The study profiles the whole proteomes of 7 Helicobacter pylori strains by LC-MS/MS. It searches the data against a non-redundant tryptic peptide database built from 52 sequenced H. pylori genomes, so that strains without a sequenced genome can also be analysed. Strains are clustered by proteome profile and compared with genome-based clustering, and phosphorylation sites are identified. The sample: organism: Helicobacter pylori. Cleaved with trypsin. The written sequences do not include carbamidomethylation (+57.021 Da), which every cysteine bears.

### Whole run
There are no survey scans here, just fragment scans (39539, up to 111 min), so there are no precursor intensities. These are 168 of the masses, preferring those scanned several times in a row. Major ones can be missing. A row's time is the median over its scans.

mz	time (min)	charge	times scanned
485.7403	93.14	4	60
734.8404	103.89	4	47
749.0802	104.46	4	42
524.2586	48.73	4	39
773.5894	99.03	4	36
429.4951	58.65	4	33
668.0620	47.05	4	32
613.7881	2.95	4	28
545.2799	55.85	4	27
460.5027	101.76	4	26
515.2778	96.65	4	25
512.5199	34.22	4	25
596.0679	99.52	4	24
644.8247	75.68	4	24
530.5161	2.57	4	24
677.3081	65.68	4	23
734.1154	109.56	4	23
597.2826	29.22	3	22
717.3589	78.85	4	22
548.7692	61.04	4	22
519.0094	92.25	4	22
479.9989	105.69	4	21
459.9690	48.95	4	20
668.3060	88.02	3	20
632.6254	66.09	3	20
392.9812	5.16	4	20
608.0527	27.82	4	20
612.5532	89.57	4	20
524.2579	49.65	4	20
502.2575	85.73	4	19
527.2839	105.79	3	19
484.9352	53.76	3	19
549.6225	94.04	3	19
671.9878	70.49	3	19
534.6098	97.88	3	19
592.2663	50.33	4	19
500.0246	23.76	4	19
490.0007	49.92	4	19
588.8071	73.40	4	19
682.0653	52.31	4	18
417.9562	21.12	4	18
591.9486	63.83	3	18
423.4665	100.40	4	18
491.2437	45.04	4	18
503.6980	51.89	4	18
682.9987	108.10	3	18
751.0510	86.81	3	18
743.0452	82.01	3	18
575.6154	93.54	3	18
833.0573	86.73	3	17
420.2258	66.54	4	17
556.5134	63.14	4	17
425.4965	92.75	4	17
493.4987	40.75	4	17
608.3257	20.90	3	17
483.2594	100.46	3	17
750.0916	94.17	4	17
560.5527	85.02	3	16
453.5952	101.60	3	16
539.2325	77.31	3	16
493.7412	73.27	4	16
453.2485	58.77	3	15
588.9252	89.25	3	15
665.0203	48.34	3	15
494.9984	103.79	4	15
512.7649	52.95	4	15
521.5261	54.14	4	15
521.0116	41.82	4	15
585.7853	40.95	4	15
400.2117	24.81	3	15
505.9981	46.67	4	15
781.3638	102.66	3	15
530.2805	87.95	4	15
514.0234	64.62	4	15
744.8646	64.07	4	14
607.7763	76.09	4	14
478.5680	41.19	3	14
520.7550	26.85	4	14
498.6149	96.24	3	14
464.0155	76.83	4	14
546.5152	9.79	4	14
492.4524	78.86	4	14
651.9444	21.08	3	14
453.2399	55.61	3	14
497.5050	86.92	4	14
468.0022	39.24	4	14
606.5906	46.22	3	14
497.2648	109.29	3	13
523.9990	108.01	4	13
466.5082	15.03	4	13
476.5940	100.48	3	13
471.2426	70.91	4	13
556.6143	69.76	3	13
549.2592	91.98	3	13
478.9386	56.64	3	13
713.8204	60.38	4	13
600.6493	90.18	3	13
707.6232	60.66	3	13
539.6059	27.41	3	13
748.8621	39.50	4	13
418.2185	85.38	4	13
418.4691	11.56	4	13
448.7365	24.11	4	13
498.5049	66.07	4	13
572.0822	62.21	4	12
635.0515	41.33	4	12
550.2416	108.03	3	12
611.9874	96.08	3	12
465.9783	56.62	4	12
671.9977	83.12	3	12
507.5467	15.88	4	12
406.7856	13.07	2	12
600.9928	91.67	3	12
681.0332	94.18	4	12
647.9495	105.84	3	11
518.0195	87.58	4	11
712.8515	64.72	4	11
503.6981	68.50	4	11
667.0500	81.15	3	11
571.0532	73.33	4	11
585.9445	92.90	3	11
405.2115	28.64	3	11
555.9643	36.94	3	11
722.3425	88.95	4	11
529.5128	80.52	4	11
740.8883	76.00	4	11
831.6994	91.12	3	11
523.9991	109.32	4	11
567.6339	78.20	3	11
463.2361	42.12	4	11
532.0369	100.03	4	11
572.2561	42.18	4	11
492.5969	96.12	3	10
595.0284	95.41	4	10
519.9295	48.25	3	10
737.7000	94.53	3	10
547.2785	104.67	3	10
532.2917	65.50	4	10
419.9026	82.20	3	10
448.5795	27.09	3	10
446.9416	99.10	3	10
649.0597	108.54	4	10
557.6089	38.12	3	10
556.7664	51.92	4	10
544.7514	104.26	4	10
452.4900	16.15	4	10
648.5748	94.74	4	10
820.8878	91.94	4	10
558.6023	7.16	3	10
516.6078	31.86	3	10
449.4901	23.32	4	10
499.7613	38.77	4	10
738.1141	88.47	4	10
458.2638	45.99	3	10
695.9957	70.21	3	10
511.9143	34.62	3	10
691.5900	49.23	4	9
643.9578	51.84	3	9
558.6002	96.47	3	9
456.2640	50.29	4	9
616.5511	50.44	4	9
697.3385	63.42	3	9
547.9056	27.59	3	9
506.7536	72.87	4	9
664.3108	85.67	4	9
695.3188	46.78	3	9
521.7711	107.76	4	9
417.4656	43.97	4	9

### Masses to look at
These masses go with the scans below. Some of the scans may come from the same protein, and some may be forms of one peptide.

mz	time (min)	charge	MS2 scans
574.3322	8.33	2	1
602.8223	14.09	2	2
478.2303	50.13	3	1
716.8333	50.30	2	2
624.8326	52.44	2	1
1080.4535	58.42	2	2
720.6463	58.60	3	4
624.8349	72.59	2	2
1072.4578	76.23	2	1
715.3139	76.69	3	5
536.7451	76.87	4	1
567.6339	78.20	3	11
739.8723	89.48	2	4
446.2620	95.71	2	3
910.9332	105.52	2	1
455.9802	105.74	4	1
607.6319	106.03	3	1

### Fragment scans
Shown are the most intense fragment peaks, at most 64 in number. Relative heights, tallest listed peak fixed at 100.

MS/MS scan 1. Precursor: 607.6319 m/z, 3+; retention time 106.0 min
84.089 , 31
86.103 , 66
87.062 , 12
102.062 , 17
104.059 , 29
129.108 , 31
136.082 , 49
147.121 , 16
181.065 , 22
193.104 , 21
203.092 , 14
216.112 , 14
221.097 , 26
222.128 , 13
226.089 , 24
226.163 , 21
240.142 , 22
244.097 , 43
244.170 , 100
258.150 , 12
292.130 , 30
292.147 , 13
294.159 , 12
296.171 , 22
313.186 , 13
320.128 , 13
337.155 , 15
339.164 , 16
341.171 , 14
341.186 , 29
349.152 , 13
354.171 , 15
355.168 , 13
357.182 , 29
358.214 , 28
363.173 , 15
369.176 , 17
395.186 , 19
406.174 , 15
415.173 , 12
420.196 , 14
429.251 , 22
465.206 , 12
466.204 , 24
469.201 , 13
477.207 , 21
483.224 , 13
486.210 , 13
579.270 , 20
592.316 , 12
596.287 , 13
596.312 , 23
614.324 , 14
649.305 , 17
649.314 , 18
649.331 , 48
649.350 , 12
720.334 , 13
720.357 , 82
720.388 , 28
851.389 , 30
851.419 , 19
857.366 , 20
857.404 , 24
ID: EKNEIENLMAGYANPK 99%
Source protein: Phosphoenolpyruvate synthase (ppsA, Q9ZMV4)
Ion assignments: 240.142 -> b2-H2O; 244.170 -> y2; 258.150 -> b2; 292.130 -> internal AGY; 341.186 -> y3-NH3; 349.152 -> internal YAN; 355.168 -> b3-NH3; 357.182 -> internal NEI; 358.214 -> y3; 363.173 -> b6-H2O++; 406.174 -> internal GYAN; 420.196 -> b7-H2O++; 429.251 -> y4; 483.224 -> b4-H2O; 592.316 -> y5; 596.312 -> b5-H2O; 614.324 -> b5; 649.331 -> y6; 720.388 -> y7; 851.419 -> y8; 857.404 -> b7

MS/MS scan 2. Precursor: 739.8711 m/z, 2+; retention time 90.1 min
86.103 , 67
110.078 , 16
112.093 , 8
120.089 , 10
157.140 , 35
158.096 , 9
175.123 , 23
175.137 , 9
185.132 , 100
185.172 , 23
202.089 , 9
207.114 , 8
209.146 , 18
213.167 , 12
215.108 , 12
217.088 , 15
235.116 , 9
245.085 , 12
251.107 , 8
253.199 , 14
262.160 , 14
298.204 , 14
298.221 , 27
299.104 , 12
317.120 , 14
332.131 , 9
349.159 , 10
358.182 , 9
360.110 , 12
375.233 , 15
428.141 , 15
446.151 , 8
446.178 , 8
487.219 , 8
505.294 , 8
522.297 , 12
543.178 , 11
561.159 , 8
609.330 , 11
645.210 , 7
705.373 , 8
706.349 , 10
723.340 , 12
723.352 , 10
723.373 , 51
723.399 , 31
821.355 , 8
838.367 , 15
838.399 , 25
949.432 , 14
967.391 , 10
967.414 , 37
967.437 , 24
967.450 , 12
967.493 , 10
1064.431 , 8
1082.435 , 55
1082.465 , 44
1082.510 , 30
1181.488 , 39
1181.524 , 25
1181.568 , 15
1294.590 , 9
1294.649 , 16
ID: IALVDEDNSFLSR 99%
Source protein: Antibiotic ABC transporter permease (BB468_02150, A0AB36S1F0)
Ion assignments: 158.096 -> y1-NH3; 175.123 -> y1; 185.132 -> b2; 262.160 -> y2; 298.204 -> b3; 375.233 -> y3; 446.151 -> internal EDNS; 505.294 -> y4-NH3; 522.297 -> y4; 609.330 -> y5; 705.373 -> y6-H2O; 706.349 -> y6-NH3; 723.373 -> y6; 821.355 -> y7-NH3; 838.399 -> y7; 949.432 -> y8-H2O; 967.450 -> y8; 1064.431 -> y9-H2O; 1082.465 -> y9; 1181.524 -> y10; 1294.649 -> y11

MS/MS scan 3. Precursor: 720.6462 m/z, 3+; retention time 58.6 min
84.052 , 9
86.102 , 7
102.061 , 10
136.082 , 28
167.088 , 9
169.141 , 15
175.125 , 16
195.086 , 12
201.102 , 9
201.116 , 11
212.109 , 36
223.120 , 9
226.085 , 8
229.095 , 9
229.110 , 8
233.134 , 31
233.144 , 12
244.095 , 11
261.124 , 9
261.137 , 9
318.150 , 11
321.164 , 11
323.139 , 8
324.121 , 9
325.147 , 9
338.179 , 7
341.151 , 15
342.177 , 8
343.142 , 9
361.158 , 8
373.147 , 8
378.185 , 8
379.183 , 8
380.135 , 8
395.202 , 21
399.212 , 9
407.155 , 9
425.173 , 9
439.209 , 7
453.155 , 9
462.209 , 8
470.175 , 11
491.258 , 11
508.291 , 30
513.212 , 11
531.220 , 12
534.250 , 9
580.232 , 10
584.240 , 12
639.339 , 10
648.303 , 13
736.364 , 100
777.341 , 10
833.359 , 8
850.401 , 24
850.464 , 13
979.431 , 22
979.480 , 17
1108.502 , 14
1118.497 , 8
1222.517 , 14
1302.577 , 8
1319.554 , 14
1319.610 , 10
ID: M[Oxidation]LGGSSYEPNEENPMLGYR 99%
Source protein: Phosphoenolpyruvate synthase (ppsA, Q9ZMV4)
Ion assignments: 175.125 -> y1; 226.085 -> internal NE-H2O; 233.134 -> a2; 244.095 -> internal NE; 261.124 -> b2; 318.150 -> b3; 321.164 -> y2-NH3; 323.139 -> internal EPN-H2O; 338.179 -> y2; 341.151 -> internal EPN; 343.142 -> internal NPM; 378.185 -> y3-NH3; 395.202 -> y3; 399.212 -> internal PMLG; 462.209 -> b5; 491.258 -> y4-NH3; 508.291 -> y4; 531.220 -> b6-H2O; 639.339 -> y5; 648.303 -> b7-CH4SO; 736.364 -> y6; 777.341 -> b8-CH4SO; 850.401 -> y7; 979.480 -> y8; 1108.502 -> y9; 1222.517 -> y10; 1302.577 -> y11-NH3; 1319.610 -> y11

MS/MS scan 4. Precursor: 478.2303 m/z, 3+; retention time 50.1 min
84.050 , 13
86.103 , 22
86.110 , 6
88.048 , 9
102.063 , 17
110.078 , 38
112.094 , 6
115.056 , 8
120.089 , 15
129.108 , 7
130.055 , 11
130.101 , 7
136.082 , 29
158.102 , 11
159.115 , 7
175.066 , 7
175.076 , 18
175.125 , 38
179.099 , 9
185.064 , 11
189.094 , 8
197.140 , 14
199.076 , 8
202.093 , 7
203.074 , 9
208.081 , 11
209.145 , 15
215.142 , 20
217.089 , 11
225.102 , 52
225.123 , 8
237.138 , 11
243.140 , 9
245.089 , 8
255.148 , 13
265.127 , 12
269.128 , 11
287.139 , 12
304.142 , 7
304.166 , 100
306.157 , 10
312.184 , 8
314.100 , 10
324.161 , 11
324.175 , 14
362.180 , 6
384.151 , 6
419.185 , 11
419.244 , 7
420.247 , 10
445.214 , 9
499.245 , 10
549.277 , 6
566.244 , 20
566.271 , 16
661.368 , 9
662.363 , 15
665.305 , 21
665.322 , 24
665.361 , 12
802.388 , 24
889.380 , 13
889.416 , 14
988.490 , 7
ID: DSELVSHVFDER 99%
Source protein: Phosphoenolpyruvate synthase (ppsA, Q9ZMV4)
Ion assignments: 175.076 -> a2; 175.125 -> y1; 203.074 -> b2; 287.139 -> y2-NH3; 304.166 -> y2; 314.100 -> b3-H2O; 324.161 -> y5-H2O++; 419.185 -> y3; 445.214 -> y7++; 566.244 -> y4; 665.322 -> y5; 802.388 -> y6; 889.416 -> y7; 988.490 -> y8

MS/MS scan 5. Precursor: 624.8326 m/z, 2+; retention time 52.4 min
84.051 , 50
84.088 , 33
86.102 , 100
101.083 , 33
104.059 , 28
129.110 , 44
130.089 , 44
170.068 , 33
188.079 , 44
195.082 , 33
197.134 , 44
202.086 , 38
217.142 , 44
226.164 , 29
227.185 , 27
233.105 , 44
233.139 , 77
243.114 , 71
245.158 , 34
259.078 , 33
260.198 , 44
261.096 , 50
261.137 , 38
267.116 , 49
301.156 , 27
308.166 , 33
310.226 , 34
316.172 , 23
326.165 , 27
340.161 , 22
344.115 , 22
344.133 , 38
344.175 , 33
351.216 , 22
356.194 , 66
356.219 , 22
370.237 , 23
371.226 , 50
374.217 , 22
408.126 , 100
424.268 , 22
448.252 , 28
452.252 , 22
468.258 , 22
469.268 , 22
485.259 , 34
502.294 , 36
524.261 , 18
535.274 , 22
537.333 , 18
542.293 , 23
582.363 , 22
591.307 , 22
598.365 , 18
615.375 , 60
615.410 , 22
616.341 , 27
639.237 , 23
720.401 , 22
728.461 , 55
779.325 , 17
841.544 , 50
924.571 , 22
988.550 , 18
ID: MEM[Oxidation]IILNQIK 98%
Source protein: Phosphoenolpyruvate synthase (ppsA, Q9ZMV4)
Ion assignments: 130.089 -> y1-NH3; 260.198 -> y2; 261.096 -> b2; 356.194 -> internal LNQ; 356.219 -> y6-NH3++; 370.237 -> y3-H2O; 371.226 -> y3-NH3; 408.126 -> b3; 469.268 -> internal ILNQ; 485.259 -> y4-NH3; 502.294 -> y4; 598.365 -> y5-NH3; 615.375 -> y5; 616.341 -> precursor-NH3++; 728.461 -> y6; 841.544 -> y7; 924.571 -> y8-CH4SO; 988.550 -> y8

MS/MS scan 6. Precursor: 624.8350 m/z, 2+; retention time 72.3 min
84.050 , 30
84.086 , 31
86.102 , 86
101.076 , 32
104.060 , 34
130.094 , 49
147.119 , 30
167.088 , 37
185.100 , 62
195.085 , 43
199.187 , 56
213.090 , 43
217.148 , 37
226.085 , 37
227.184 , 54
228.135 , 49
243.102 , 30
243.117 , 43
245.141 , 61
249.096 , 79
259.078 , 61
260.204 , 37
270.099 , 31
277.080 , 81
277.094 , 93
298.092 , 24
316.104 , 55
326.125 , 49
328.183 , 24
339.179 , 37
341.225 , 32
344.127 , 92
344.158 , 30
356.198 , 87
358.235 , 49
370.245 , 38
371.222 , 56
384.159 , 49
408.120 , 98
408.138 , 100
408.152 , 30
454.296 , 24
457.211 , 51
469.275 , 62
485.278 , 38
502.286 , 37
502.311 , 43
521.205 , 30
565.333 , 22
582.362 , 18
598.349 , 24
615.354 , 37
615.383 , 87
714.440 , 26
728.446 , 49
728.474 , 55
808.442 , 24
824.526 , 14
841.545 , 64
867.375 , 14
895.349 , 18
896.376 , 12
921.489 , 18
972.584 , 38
The same precursor as scan 5, but 20 min later. A modification may sit on another residue here, which would move the fragments between the two sites. Shared peaks include scan 5's b3, y2, y4, y5, y6 and y7.
ID: M[Oxidation]EMIILNQIK 99%
Source protein: Phosphoenolpyruvate synthase (ppsA, Q9ZMV4)
Ion assignments: 213.090 -> b2-CH4SO; 249.096 -> a2; 259.078 -> b2-H2O; 260.204 -> y2; 277.080 -> b2; 344.127 -> b3-CH4SO; 370.245 -> y3-H2O; 371.222 -> y3-NH3; 408.120 -> b3; 454.296 -> internal IILN; 457.211 -> b4-CH4SO; 469.275 -> internal ILNQ; 485.278 -> y4-NH3; 502.286 -> y4; 521.205 -> b4; 598.349 -> y5-NH3; 615.383 -> y5; 728.474 -> y6; 824.526 -> y7-NH3; 841.545 -> y7; 972.584 -> y8

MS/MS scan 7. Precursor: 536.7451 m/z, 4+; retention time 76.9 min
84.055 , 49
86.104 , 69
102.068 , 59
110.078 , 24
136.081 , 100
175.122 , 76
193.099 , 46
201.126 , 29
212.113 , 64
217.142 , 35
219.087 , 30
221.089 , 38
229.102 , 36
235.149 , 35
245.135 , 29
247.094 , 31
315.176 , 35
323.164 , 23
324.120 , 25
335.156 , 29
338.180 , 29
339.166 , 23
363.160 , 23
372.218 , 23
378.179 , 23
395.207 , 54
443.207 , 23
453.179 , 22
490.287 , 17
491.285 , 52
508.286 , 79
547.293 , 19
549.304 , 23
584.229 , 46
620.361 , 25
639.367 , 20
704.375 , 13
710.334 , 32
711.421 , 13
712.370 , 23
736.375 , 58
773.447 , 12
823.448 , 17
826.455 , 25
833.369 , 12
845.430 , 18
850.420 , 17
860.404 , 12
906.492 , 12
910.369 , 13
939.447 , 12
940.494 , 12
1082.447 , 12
Compared with scan 3, the neutral mass is about 15.97 Da lighter. The peaks in common include scan 3's y1, y2, y3, y4, y6 and y7.
ID: MLGGSSYEPNEENPMLGYR 90%
Source protein: Phosphoenolpyruvate synthase (ppsA, Q9ZMV4)
Ion assignments: 175.122 -> y1; 217.142 -> a2; 245.135 -> b2; 338.180 -> y2; 378.179 -> y3-NH3; 395.207 -> y3; 508.286 -> y4; 584.229 -> internal PNEEN; 736.375 -> y6; 833.369 -> y7-NH3; 850.420 -> y7

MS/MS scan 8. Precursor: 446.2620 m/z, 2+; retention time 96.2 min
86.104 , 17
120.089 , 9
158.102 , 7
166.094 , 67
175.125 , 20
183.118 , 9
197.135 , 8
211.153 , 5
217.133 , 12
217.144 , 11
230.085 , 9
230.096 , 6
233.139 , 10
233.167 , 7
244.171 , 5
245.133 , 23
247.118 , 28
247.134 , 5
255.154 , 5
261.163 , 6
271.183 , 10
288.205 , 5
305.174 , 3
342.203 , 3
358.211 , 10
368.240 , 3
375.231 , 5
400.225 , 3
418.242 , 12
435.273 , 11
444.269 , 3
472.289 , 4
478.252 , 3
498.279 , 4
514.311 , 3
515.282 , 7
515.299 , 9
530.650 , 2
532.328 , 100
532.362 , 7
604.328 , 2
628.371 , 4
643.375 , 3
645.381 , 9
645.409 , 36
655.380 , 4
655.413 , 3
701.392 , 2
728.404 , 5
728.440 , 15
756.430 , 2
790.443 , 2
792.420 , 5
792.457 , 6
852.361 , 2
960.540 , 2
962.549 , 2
ID: VM[Oxidation]IPFLR 99%
Source protein: Phosphoenolpyruvate synthase (ppsA, Q9ZMV4)
Ion assignments: 175.125 -> y1; 183.118 -> b2-CH4SO; 217.133 -> internal PF-CO; 233.167 -> internal FL-CO; 245.133 -> internal PF; 247.118 -> b2; 261.163 -> internal FL; 271.183 -> y2-NH3; 288.205 -> y2; 358.211 -> internal IPF; 418.242 -> y3-NH3; 435.273 -> y3; 515.299 -> y4-NH3; 532.328 -> y4; 604.328 -> b5; 628.371 -> y5-NH3; 645.409 -> y5; 792.457 -> y6

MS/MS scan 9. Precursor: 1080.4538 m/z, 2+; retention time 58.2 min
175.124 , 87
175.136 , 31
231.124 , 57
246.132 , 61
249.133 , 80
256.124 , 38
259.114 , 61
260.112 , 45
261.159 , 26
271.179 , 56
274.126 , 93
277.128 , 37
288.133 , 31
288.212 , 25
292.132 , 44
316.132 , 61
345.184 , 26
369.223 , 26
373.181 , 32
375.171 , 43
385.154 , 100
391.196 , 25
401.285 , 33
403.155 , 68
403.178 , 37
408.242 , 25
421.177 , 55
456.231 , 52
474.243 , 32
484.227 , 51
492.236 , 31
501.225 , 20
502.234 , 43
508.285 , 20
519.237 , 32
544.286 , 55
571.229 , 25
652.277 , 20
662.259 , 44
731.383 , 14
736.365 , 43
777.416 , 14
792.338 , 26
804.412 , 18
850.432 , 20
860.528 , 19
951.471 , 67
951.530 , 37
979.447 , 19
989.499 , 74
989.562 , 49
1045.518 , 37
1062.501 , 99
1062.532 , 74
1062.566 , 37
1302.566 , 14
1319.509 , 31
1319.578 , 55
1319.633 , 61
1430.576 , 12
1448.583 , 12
The same neutral mass as scan 3, in a different charge state and at about the same time. Shared peaks include scan 3's y1, y4 and y6.
ID: M[Oxidation]LGGSSYEPNEENPMLGYR 90%
Source protein: Phosphoenolpyruvate synthase (ppsA, Q9ZMV4)
Ion assignments: 175.124 -> y1; 375.171 -> b4; 508.285 -> y4; 736.365 -> y6; 850.432 -> y7; 979.447 -> y8; 1302.566 -> y11-NH3; 1319.578 -> y11; 1430.576 -> y12-H2O; 1448.583 -> y12

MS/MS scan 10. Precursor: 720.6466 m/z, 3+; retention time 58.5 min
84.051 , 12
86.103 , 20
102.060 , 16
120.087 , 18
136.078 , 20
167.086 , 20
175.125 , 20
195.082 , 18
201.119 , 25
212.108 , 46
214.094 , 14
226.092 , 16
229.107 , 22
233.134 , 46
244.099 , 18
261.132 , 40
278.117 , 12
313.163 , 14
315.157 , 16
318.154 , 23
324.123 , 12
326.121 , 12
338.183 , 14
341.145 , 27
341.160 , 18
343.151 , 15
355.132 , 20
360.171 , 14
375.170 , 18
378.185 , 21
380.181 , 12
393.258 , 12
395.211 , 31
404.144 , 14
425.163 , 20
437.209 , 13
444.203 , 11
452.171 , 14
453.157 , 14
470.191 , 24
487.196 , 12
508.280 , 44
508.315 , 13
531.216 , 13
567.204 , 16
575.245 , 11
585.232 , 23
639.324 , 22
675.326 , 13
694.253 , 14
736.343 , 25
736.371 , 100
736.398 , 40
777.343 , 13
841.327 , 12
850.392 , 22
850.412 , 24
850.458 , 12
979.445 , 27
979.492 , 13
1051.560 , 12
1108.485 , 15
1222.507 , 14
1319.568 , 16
Same precursor as scan 3 and at about the same time. The peaks in common include scan 3's y2, y3, y4, y5, y6, y7, y9 and y10.
ID: M[Oxidation]LGGSSYEPNEENPMLGYR 99%
Source protein: Phosphoenolpyruvate synthase (ppsA, Q9ZMV4)
Ion assignments: 136.078 -> imm(Y); 175.125 -> y1; 233.134 -> a2; 261.132 -> b2; 315.157 -> internal LGGS; 318.154 -> b3; 338.183 -> y2; 341.145 -> internal EPN; 360.171 -> y6-NH3++; 375.170 -> b4; 378.185 -> y3-NH3; 395.211 -> y3; 444.203 -> b5-H2O; 508.280 -> y4; 531.216 -> b6-H2O; 639.324 -> y5; 694.253 -> b7-H2O; 736.371 -> y6; 841.327 -> b8; 850.412 -> y7; 979.445 -> y8; 1108.485 -> y9; 1222.507 -> y10; 1319.568 -> y11

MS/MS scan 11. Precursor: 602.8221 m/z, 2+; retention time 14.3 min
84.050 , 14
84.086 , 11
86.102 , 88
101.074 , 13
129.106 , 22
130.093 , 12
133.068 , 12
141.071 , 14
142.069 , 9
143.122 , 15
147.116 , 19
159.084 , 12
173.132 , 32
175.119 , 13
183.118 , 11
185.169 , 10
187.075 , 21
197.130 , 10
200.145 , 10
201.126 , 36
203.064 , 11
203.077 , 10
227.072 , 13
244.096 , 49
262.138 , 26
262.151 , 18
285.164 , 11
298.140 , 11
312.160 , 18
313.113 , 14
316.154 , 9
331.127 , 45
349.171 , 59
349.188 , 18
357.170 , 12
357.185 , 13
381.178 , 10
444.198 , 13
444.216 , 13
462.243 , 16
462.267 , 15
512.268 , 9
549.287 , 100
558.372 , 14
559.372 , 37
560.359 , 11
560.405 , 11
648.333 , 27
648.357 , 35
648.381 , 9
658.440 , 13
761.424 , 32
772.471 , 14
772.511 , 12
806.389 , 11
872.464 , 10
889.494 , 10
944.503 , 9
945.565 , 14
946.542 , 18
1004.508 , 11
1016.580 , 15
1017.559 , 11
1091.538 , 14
ID: LSDQLVSLSDK 99%
Source protein: Uncharacterized protein (HG562_03020, A0AAE7P7T9)
Ion assignments: 101.074 -> imm(Q); 147.116 -> y1; 173.132 -> a2; 183.118 -> b2-H2O; 201.126 -> b2; 262.138 -> y2; 298.140 -> b3-H2O; 313.113 -> internal SDQ-H2O; 316.154 -> b3; 331.127 -> internal SDQ; 349.171 -> y3; 444.216 -> b4; 462.267 -> y4; 549.287 -> y5; 648.357 -> y6; 761.424 -> y7; 872.464 -> y8-NH3; 889.494 -> y8; 1004.508 -> y9; 1091.538 -> y10

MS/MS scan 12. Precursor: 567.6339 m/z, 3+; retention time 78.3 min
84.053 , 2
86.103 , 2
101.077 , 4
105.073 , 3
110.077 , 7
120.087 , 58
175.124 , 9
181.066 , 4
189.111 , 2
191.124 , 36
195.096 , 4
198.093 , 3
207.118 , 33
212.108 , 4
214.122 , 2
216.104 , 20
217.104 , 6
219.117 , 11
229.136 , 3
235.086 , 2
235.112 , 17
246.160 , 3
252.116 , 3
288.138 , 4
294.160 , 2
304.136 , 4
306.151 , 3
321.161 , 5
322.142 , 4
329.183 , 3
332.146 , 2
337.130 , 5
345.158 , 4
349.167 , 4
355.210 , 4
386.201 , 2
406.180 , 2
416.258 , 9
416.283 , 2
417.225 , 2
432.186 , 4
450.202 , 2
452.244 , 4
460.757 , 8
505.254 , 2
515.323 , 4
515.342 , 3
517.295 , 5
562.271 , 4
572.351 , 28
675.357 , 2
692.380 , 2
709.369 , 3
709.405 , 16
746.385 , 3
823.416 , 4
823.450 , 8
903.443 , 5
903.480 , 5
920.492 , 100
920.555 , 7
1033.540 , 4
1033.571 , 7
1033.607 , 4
ID: AFSFSQLPNHGVGLAR 99%
Source protein: Phosphoenolpyruvate synthase (ppsA, Q9ZMV4)
Ion assignments: 175.124 -> y1; 191.124 -> a2; 214.122 -> internal GVG; 219.117 -> b2; 229.136 -> y2-NH3; 235.112 -> internal FS; 246.160 -> y2; 288.138 -> b3-H2O; 294.160 -> internal HGV; 306.151 -> b3; 322.142 -> internal SFS; 329.183 -> internal SQL; 349.167 -> internal PNH; 355.210 -> y7++; 406.180 -> internal PNHG; 416.258 -> y4; 450.202 -> internal SFSQ; 452.244 -> y9-NH3++; 460.757 -> y9++; 505.254 -> internal PNHGV; 515.323 -> y5; 517.295 -> y10++; 562.271 -> internal PNHGVG; 572.351 -> y6; 692.380 -> y7-NH3; 709.405 -> y7; 823.450 -> y8; 903.480 -> y9-NH3; 920.492 -> y9; 1033.607 -> y10

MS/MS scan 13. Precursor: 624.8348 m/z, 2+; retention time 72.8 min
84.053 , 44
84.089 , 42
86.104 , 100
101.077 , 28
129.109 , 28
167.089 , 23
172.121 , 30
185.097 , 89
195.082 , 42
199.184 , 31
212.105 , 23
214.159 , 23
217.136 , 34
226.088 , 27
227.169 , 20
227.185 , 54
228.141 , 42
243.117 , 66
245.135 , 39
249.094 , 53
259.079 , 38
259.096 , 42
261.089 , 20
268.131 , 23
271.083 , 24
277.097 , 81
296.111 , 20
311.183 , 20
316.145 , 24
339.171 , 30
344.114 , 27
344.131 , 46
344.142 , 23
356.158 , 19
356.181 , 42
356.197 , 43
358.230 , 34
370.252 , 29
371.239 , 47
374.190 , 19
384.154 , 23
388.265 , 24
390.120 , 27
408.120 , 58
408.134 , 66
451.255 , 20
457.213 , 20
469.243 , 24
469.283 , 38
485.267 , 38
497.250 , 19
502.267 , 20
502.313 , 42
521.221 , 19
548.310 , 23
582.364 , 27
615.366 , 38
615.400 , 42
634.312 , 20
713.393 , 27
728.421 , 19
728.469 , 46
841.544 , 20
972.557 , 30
The same precursor as scan 6. The peaks in common include that scan's b3, y6 and y7.
ID: M[Oxidation]EMIILNQIK 75%; or MEM[Oxidation]IILNQIK 25%
The peaks do not settle the modification site.
Source protein: Phosphoenolpyruvate synthase (ppsA, Q9ZMV4)
Ion assignments (top candidate): 249.094 -> a2; 259.079 -> b2-H2O; 344.131 -> b3-CH4SO; 356.197 -> internal LNQ; 370.252 -> y3-H2O; 371.239 -> y3-NH3; 388.265 -> y3; 390.120 -> b3-H2O; 408.120 -> b3; 457.213 -> b4-CH4SO; 469.283 -> internal ILNQ; 485.267 -> y4-NH3; 502.313 -> y4; 521.221 -> b4; 615.366 -> y5; 634.312 -> b5; 728.469 -> y6; 841.544 -> y7; 972.557 -> y8

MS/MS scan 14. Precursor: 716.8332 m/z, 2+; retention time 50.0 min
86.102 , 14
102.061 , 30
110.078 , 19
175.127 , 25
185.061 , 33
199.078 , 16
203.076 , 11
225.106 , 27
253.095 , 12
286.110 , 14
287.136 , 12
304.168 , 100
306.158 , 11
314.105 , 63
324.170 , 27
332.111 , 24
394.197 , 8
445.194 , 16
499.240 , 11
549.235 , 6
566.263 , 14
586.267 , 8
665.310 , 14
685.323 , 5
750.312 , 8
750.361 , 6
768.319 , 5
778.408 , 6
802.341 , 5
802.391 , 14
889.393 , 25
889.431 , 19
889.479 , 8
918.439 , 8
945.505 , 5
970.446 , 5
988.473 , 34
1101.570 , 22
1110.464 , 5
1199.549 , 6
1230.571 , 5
Same neutral mass as scan 4, at another charge and at about the same time. Recurring here: that scan's y2, y5, y6, y7 and y8.
ID: DSELVSHVFDER 99%
Source protein: Phosphoenolpyruvate synthase (ppsA, Q9ZMV4)
Ion assignments: 185.061 -> b2-H2O; 287.136 -> y2-NH3; 304.168 -> y2; 306.158 -> internal VSH-H2O; 314.105 -> b3-H2O; 324.170 -> internal VSH; 332.111 -> b3; 445.194 -> b4; 499.240 -> internal HVFD; 549.235 -> y4-NH3; 566.263 -> y4; 665.310 -> y5; 750.361 -> b7-H2O; 802.391 -> y6; 889.431 -> y7; 970.446 -> y8-H2O; 988.473 -> y8; 1101.570 -> y9; 1230.571 -> y10

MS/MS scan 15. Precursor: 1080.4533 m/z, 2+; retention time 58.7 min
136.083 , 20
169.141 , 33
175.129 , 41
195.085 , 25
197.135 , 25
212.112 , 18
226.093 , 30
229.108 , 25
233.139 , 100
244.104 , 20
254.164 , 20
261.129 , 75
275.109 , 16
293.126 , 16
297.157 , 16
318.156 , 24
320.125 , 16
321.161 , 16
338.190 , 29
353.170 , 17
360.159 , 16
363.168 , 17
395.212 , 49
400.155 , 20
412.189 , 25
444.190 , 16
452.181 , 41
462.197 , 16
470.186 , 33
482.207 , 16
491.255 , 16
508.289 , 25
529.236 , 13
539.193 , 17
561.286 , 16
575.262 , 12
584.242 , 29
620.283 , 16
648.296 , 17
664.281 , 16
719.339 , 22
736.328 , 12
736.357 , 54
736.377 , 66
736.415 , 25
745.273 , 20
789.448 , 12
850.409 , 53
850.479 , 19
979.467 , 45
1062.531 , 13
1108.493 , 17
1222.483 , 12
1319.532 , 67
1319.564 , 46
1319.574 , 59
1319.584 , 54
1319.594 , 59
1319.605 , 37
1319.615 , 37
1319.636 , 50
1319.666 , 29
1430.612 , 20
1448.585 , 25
Same precursor as scan 9. Shared peaks include scan 9's y4, y6, y8 and y11.
ID: M[Oxidation]LGGSSYEPNEENPMLGYR 99%
Source protein: Phosphoenolpyruvate synthase (ppsA, Q9ZMV4)
Ion assignments: 233.139 -> a2; 261.129 -> b2; 318.156 -> b3; 321.161 -> y2-NH3; 338.190 -> y2; 395.212 -> y3; 444.190 -> b5-H2O; 462.197 -> b5; 470.186 -> internal EPNE; 491.255 -> y4-NH3; 508.289 -> y4; 648.296 -> b7-CH4SO; 719.339 -> y6-NH3; 736.377 -> y6; 850.409 -> y7; 979.467 -> y8; 1108.493 -> y9; 1319.605 -> y11; 1430.612 -> y12-H2O

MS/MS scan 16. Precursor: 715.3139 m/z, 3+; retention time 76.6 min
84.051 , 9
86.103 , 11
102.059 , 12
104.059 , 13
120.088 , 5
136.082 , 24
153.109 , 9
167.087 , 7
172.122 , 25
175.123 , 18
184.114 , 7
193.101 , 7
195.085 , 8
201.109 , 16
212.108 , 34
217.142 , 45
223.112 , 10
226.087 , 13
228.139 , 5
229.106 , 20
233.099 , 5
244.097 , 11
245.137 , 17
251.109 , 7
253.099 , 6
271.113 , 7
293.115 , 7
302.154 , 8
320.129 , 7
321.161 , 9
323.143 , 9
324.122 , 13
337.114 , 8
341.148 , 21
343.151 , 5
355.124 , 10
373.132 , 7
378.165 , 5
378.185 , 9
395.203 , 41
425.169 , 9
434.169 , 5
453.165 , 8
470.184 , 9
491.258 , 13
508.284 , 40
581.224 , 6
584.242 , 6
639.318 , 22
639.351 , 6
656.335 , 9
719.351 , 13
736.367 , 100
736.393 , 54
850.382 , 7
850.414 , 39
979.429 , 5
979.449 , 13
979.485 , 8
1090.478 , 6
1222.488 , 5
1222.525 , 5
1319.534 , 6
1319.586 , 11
Same neutral mass as scan 7, at another charge and at about the same time. Recurring here: that scan's b2, y1, y3, y4 and y7.
ID: MLGGSSYEPNEENPMLGYR 99%
Source protein: Phosphoenolpyruvate synthase (ppsA, Q9ZMV4)
Ion assignments: 175.123 -> y1; 217.142 -> a2; 245.137 -> b2; 302.154 -> b3; 321.161 -> y2-NH3; 341.148 -> internal EPN; 355.124 -> internal NEE-H2O; 373.132 -> internal NEE; 378.185 -> y3-NH3; 395.203 -> y3; 470.184 -> internal EPNE; 491.258 -> y4-NH3; 508.284 -> y4; 639.318 -> y5; 719.351 -> y6-NH3; 736.393 -> y6; 850.414 -> y7; 979.449 -> y8; 1090.478 -> y9-H2O; 1222.525 -> y10; 1319.586 -> y11

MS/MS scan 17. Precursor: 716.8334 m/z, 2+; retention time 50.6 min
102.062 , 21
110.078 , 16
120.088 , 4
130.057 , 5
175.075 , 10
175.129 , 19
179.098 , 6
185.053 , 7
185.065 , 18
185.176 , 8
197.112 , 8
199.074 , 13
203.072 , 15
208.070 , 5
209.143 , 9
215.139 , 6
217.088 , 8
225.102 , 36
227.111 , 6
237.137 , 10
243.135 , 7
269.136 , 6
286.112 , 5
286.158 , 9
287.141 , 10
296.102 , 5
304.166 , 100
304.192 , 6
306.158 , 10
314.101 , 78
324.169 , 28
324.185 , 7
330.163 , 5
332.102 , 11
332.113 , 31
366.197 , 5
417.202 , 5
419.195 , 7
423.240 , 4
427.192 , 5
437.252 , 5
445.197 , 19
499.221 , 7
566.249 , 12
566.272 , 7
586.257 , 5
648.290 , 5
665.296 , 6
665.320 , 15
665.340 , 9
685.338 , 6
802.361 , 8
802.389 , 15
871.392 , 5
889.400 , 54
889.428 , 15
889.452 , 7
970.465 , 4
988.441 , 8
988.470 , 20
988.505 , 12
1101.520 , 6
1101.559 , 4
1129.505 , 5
The same precursor as scan 14. The peaks in common include that scan's b4, y2, y4, y5, y6, y7, y8 and y9.
ID: DSELVSHVFDER 99%
Source protein: Phosphoenolpyruvate synthase (ppsA, Q9ZMV4)
Ion assignments: 175.075 -> a2; 185.053 -> b2-H2O; 199.074 -> internal SE-H2O; 203.072 -> b2; 209.143 -> internal HV-CO; 215.139 -> internal EL-CO; 217.088 -> internal SE; 225.102 -> internal SH; 237.137 -> internal HV; 243.135 -> internal EL; 286.158 -> y2-H2O; 287.141 -> y2-NH3; 304.166 -> y2; 306.158 -> internal VSH-H2O; 314.101 -> b3-H2O; 324.169 -> internal VSH; 330.163 -> internal SEL; 332.113 -> b3; 417.202 -> a4; 419.195 -> y3; 423.240 -> internal VSHV; 427.192 -> b4-H2O; 437.252 -> internal LVSH; 445.197 -> b4; 566.249 -> y4; 648.290 -> y5-NH3; 665.320 -> y5; 802.389 -> y6; 871.392 -> y7-H2O; 889.428 -> y7; 970.465 -> y8-H2O; 988.470 -> y8; 1101.520 -> a10; 1101.559 -> y9; 1129.505 -> b10

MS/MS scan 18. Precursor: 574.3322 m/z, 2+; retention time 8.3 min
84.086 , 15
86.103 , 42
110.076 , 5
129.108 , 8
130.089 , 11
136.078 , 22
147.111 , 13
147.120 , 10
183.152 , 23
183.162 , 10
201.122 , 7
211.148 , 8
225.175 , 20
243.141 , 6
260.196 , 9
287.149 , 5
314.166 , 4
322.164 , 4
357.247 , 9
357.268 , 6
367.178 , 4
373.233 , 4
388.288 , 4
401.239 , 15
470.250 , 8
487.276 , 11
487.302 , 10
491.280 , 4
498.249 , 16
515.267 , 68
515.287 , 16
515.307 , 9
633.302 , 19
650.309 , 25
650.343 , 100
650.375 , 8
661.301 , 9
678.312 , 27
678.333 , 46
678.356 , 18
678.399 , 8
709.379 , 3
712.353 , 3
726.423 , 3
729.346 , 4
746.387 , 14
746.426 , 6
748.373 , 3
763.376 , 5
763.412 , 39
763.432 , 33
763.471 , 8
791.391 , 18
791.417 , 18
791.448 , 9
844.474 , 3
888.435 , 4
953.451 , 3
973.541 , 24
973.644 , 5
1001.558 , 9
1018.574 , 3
ID: RIMNYIPIK 99%
Source protein: Protein translocase subunit SecY (secY, O25879)
Ion assignments: 129.108 -> a1; 130.089 -> y1-NH3; 136.078 -> imm(Y); 147.111 -> y1; 260.196 -> y2; 357.247 -> y3; 373.233 -> a3; 401.239 -> b3; 487.276 -> a4; 498.249 -> b4-NH3; 515.267 -> b4; 650.343 -> a5; 661.301 -> b5-NH3; 678.333 -> b5; 763.432 -> a6; 791.417 -> b6; 1001.558 -> b8

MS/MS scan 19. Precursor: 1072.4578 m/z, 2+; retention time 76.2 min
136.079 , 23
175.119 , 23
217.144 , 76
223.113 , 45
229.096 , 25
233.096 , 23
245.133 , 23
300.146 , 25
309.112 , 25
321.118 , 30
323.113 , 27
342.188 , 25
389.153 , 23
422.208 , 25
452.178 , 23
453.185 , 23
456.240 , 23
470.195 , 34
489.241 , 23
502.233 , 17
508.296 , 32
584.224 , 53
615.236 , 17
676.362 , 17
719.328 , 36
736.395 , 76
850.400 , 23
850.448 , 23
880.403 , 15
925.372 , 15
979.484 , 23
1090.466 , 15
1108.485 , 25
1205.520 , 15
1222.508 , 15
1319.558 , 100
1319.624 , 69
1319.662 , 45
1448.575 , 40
The same neutral mass as scan 16, at another charge and at about the same time. Shared peaks include that scan's b2, y1, y4, y6 and y10.
ID: MLGGSSYEPNEENPMLGYR 99%
Source protein: Phosphoenolpyruvate synthase (ppsA, Q9ZMV4)
Ion assignments: 136.079 -> imm(Y); 175.119 -> y1; 217.144 -> a2; 245.133 -> b2; 342.188 -> internal PML; 456.240 -> internal NPML; 470.195 -> internal EPNE; 508.296 -> y4; 719.328 -> y6-NH3; 736.395 -> y6; 850.448 -> y7; 979.484 -> y8; 1090.466 -> y9-H2O; 1108.485 -> y9; 1205.520 -> y10-NH3; 1222.508 -> y10; 1319.624 -> y11

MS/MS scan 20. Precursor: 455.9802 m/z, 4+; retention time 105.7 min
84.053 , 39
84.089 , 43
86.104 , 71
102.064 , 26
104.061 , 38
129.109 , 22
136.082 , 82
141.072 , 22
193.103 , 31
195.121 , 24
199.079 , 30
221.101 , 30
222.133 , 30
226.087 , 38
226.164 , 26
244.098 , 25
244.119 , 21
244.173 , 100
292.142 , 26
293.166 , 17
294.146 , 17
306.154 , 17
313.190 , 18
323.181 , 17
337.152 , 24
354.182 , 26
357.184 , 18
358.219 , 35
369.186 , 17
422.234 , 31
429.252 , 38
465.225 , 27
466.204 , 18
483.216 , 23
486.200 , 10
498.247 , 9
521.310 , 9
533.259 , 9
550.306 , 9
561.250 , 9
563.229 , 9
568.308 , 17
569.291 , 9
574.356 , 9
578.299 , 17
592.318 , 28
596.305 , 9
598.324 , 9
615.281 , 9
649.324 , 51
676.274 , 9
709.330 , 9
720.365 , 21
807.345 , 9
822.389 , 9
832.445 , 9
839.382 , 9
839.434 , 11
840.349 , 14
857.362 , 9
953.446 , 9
Same neutral mass as scan 1, in a different charge state and at about the same time. Recurring here: that scan's y2, y3, y4, y5 and y6.
ID: EKNEIENLMAGYANPK 90%
Source protein: Phosphoenolpyruvate synthase (ppsA, Q9ZMV4)
Ion assignments: 244.173 -> y2; 354.182 -> b3-H2O; 357.184 -> internal NEI; 358.219 -> y3; 429.252 -> y4; 483.216 -> b4-H2O; 578.299 -> b10-NH3++; 592.318 -> y5; 596.305 -> b5-H2O; 615.281 -> b11++; 649.324 -> y6; 720.365 -> y7; 839.382 -> b7-H2O; 840.349 -> b7-NH3; 953.446 -> b8-NH3

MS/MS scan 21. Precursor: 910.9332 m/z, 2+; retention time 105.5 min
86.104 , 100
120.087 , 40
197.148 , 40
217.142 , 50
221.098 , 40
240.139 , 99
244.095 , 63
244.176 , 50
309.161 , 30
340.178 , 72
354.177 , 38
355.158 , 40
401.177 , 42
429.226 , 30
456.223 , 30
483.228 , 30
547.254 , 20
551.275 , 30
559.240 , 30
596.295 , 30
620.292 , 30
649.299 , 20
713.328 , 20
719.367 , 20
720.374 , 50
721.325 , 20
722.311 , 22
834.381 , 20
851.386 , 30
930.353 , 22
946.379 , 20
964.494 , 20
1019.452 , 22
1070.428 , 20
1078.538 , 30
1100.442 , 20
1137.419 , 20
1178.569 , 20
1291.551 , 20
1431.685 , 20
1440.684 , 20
ID: EKNEIENLMAGYANPK 90%
Source protein: Phosphoenolpyruvate synthase (ppsA, Q9ZMV4)
Ion assignments: 240.139 -> b2-H2O; 354.177 -> b3-H2O; 355.158 -> b3-NH3; 483.228 -> b4-H2O; 551.275 -> b9++; 596.295 -> b5-H2O; 720.374 -> y7; 834.381 -> y8-NH3; 851.386 -> y8; 964.494 -> y9; 1078.538 -> y10; 1431.685 -> y13-H2O

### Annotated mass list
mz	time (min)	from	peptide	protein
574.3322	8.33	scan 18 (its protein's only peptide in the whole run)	RIMNYIPIK	secY (rests on one peptide)
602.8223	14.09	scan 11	LSDQLVSLSDK	Uncharacterized protein (A0AAE7P7T9)
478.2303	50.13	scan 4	DSELVSHVFDER	ppsA
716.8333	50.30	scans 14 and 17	DSELVSHVFDER	ppsA
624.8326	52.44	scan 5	MEM[Oxidation]IILNQIK	ppsA
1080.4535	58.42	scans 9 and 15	M[Oxidation]LGGSSYEPNEENPMLGYR	ppsA
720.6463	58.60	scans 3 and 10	M[Oxidation]LGGSSYEPNEENPMLGYR	ppsA
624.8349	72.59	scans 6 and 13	M[Oxidation]EMIILNQIK	ppsA
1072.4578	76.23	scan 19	MLGGSSYEPNEENPMLGYR	ppsA
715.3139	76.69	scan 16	MLGGSSYEPNEENPMLGYR	ppsA
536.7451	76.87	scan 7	MLGGSSYEPNEENPMLGYR	ppsA
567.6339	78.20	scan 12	AFSFSQLPNHGVGLAR	ppsA
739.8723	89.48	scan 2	IALVDEDNSFLSR	Antibiotic ABC transporter permease (A0AB36S1F0)
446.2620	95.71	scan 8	VM[Oxidation]IPFLR	ppsA
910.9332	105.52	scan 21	EKNEIENLMAGYANPK	ppsA
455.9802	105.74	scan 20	EKNEIENLMAGYANPK	ppsA
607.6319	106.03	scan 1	EKNEIENLMAGYANPK	ppsA

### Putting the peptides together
- Scans 1, 3, 4, 5, 6, 7, 8, 9, 10, 12, 13, 14, 15, 16, 17, 19, 20 and 21: 6 peptides of Phosphoenolpyruvate synthase (ppsA, Q9ZMV4). These scans cover residues 505-530, 547-562, 600-618, 653-659 and 725-736 of its 812 residues.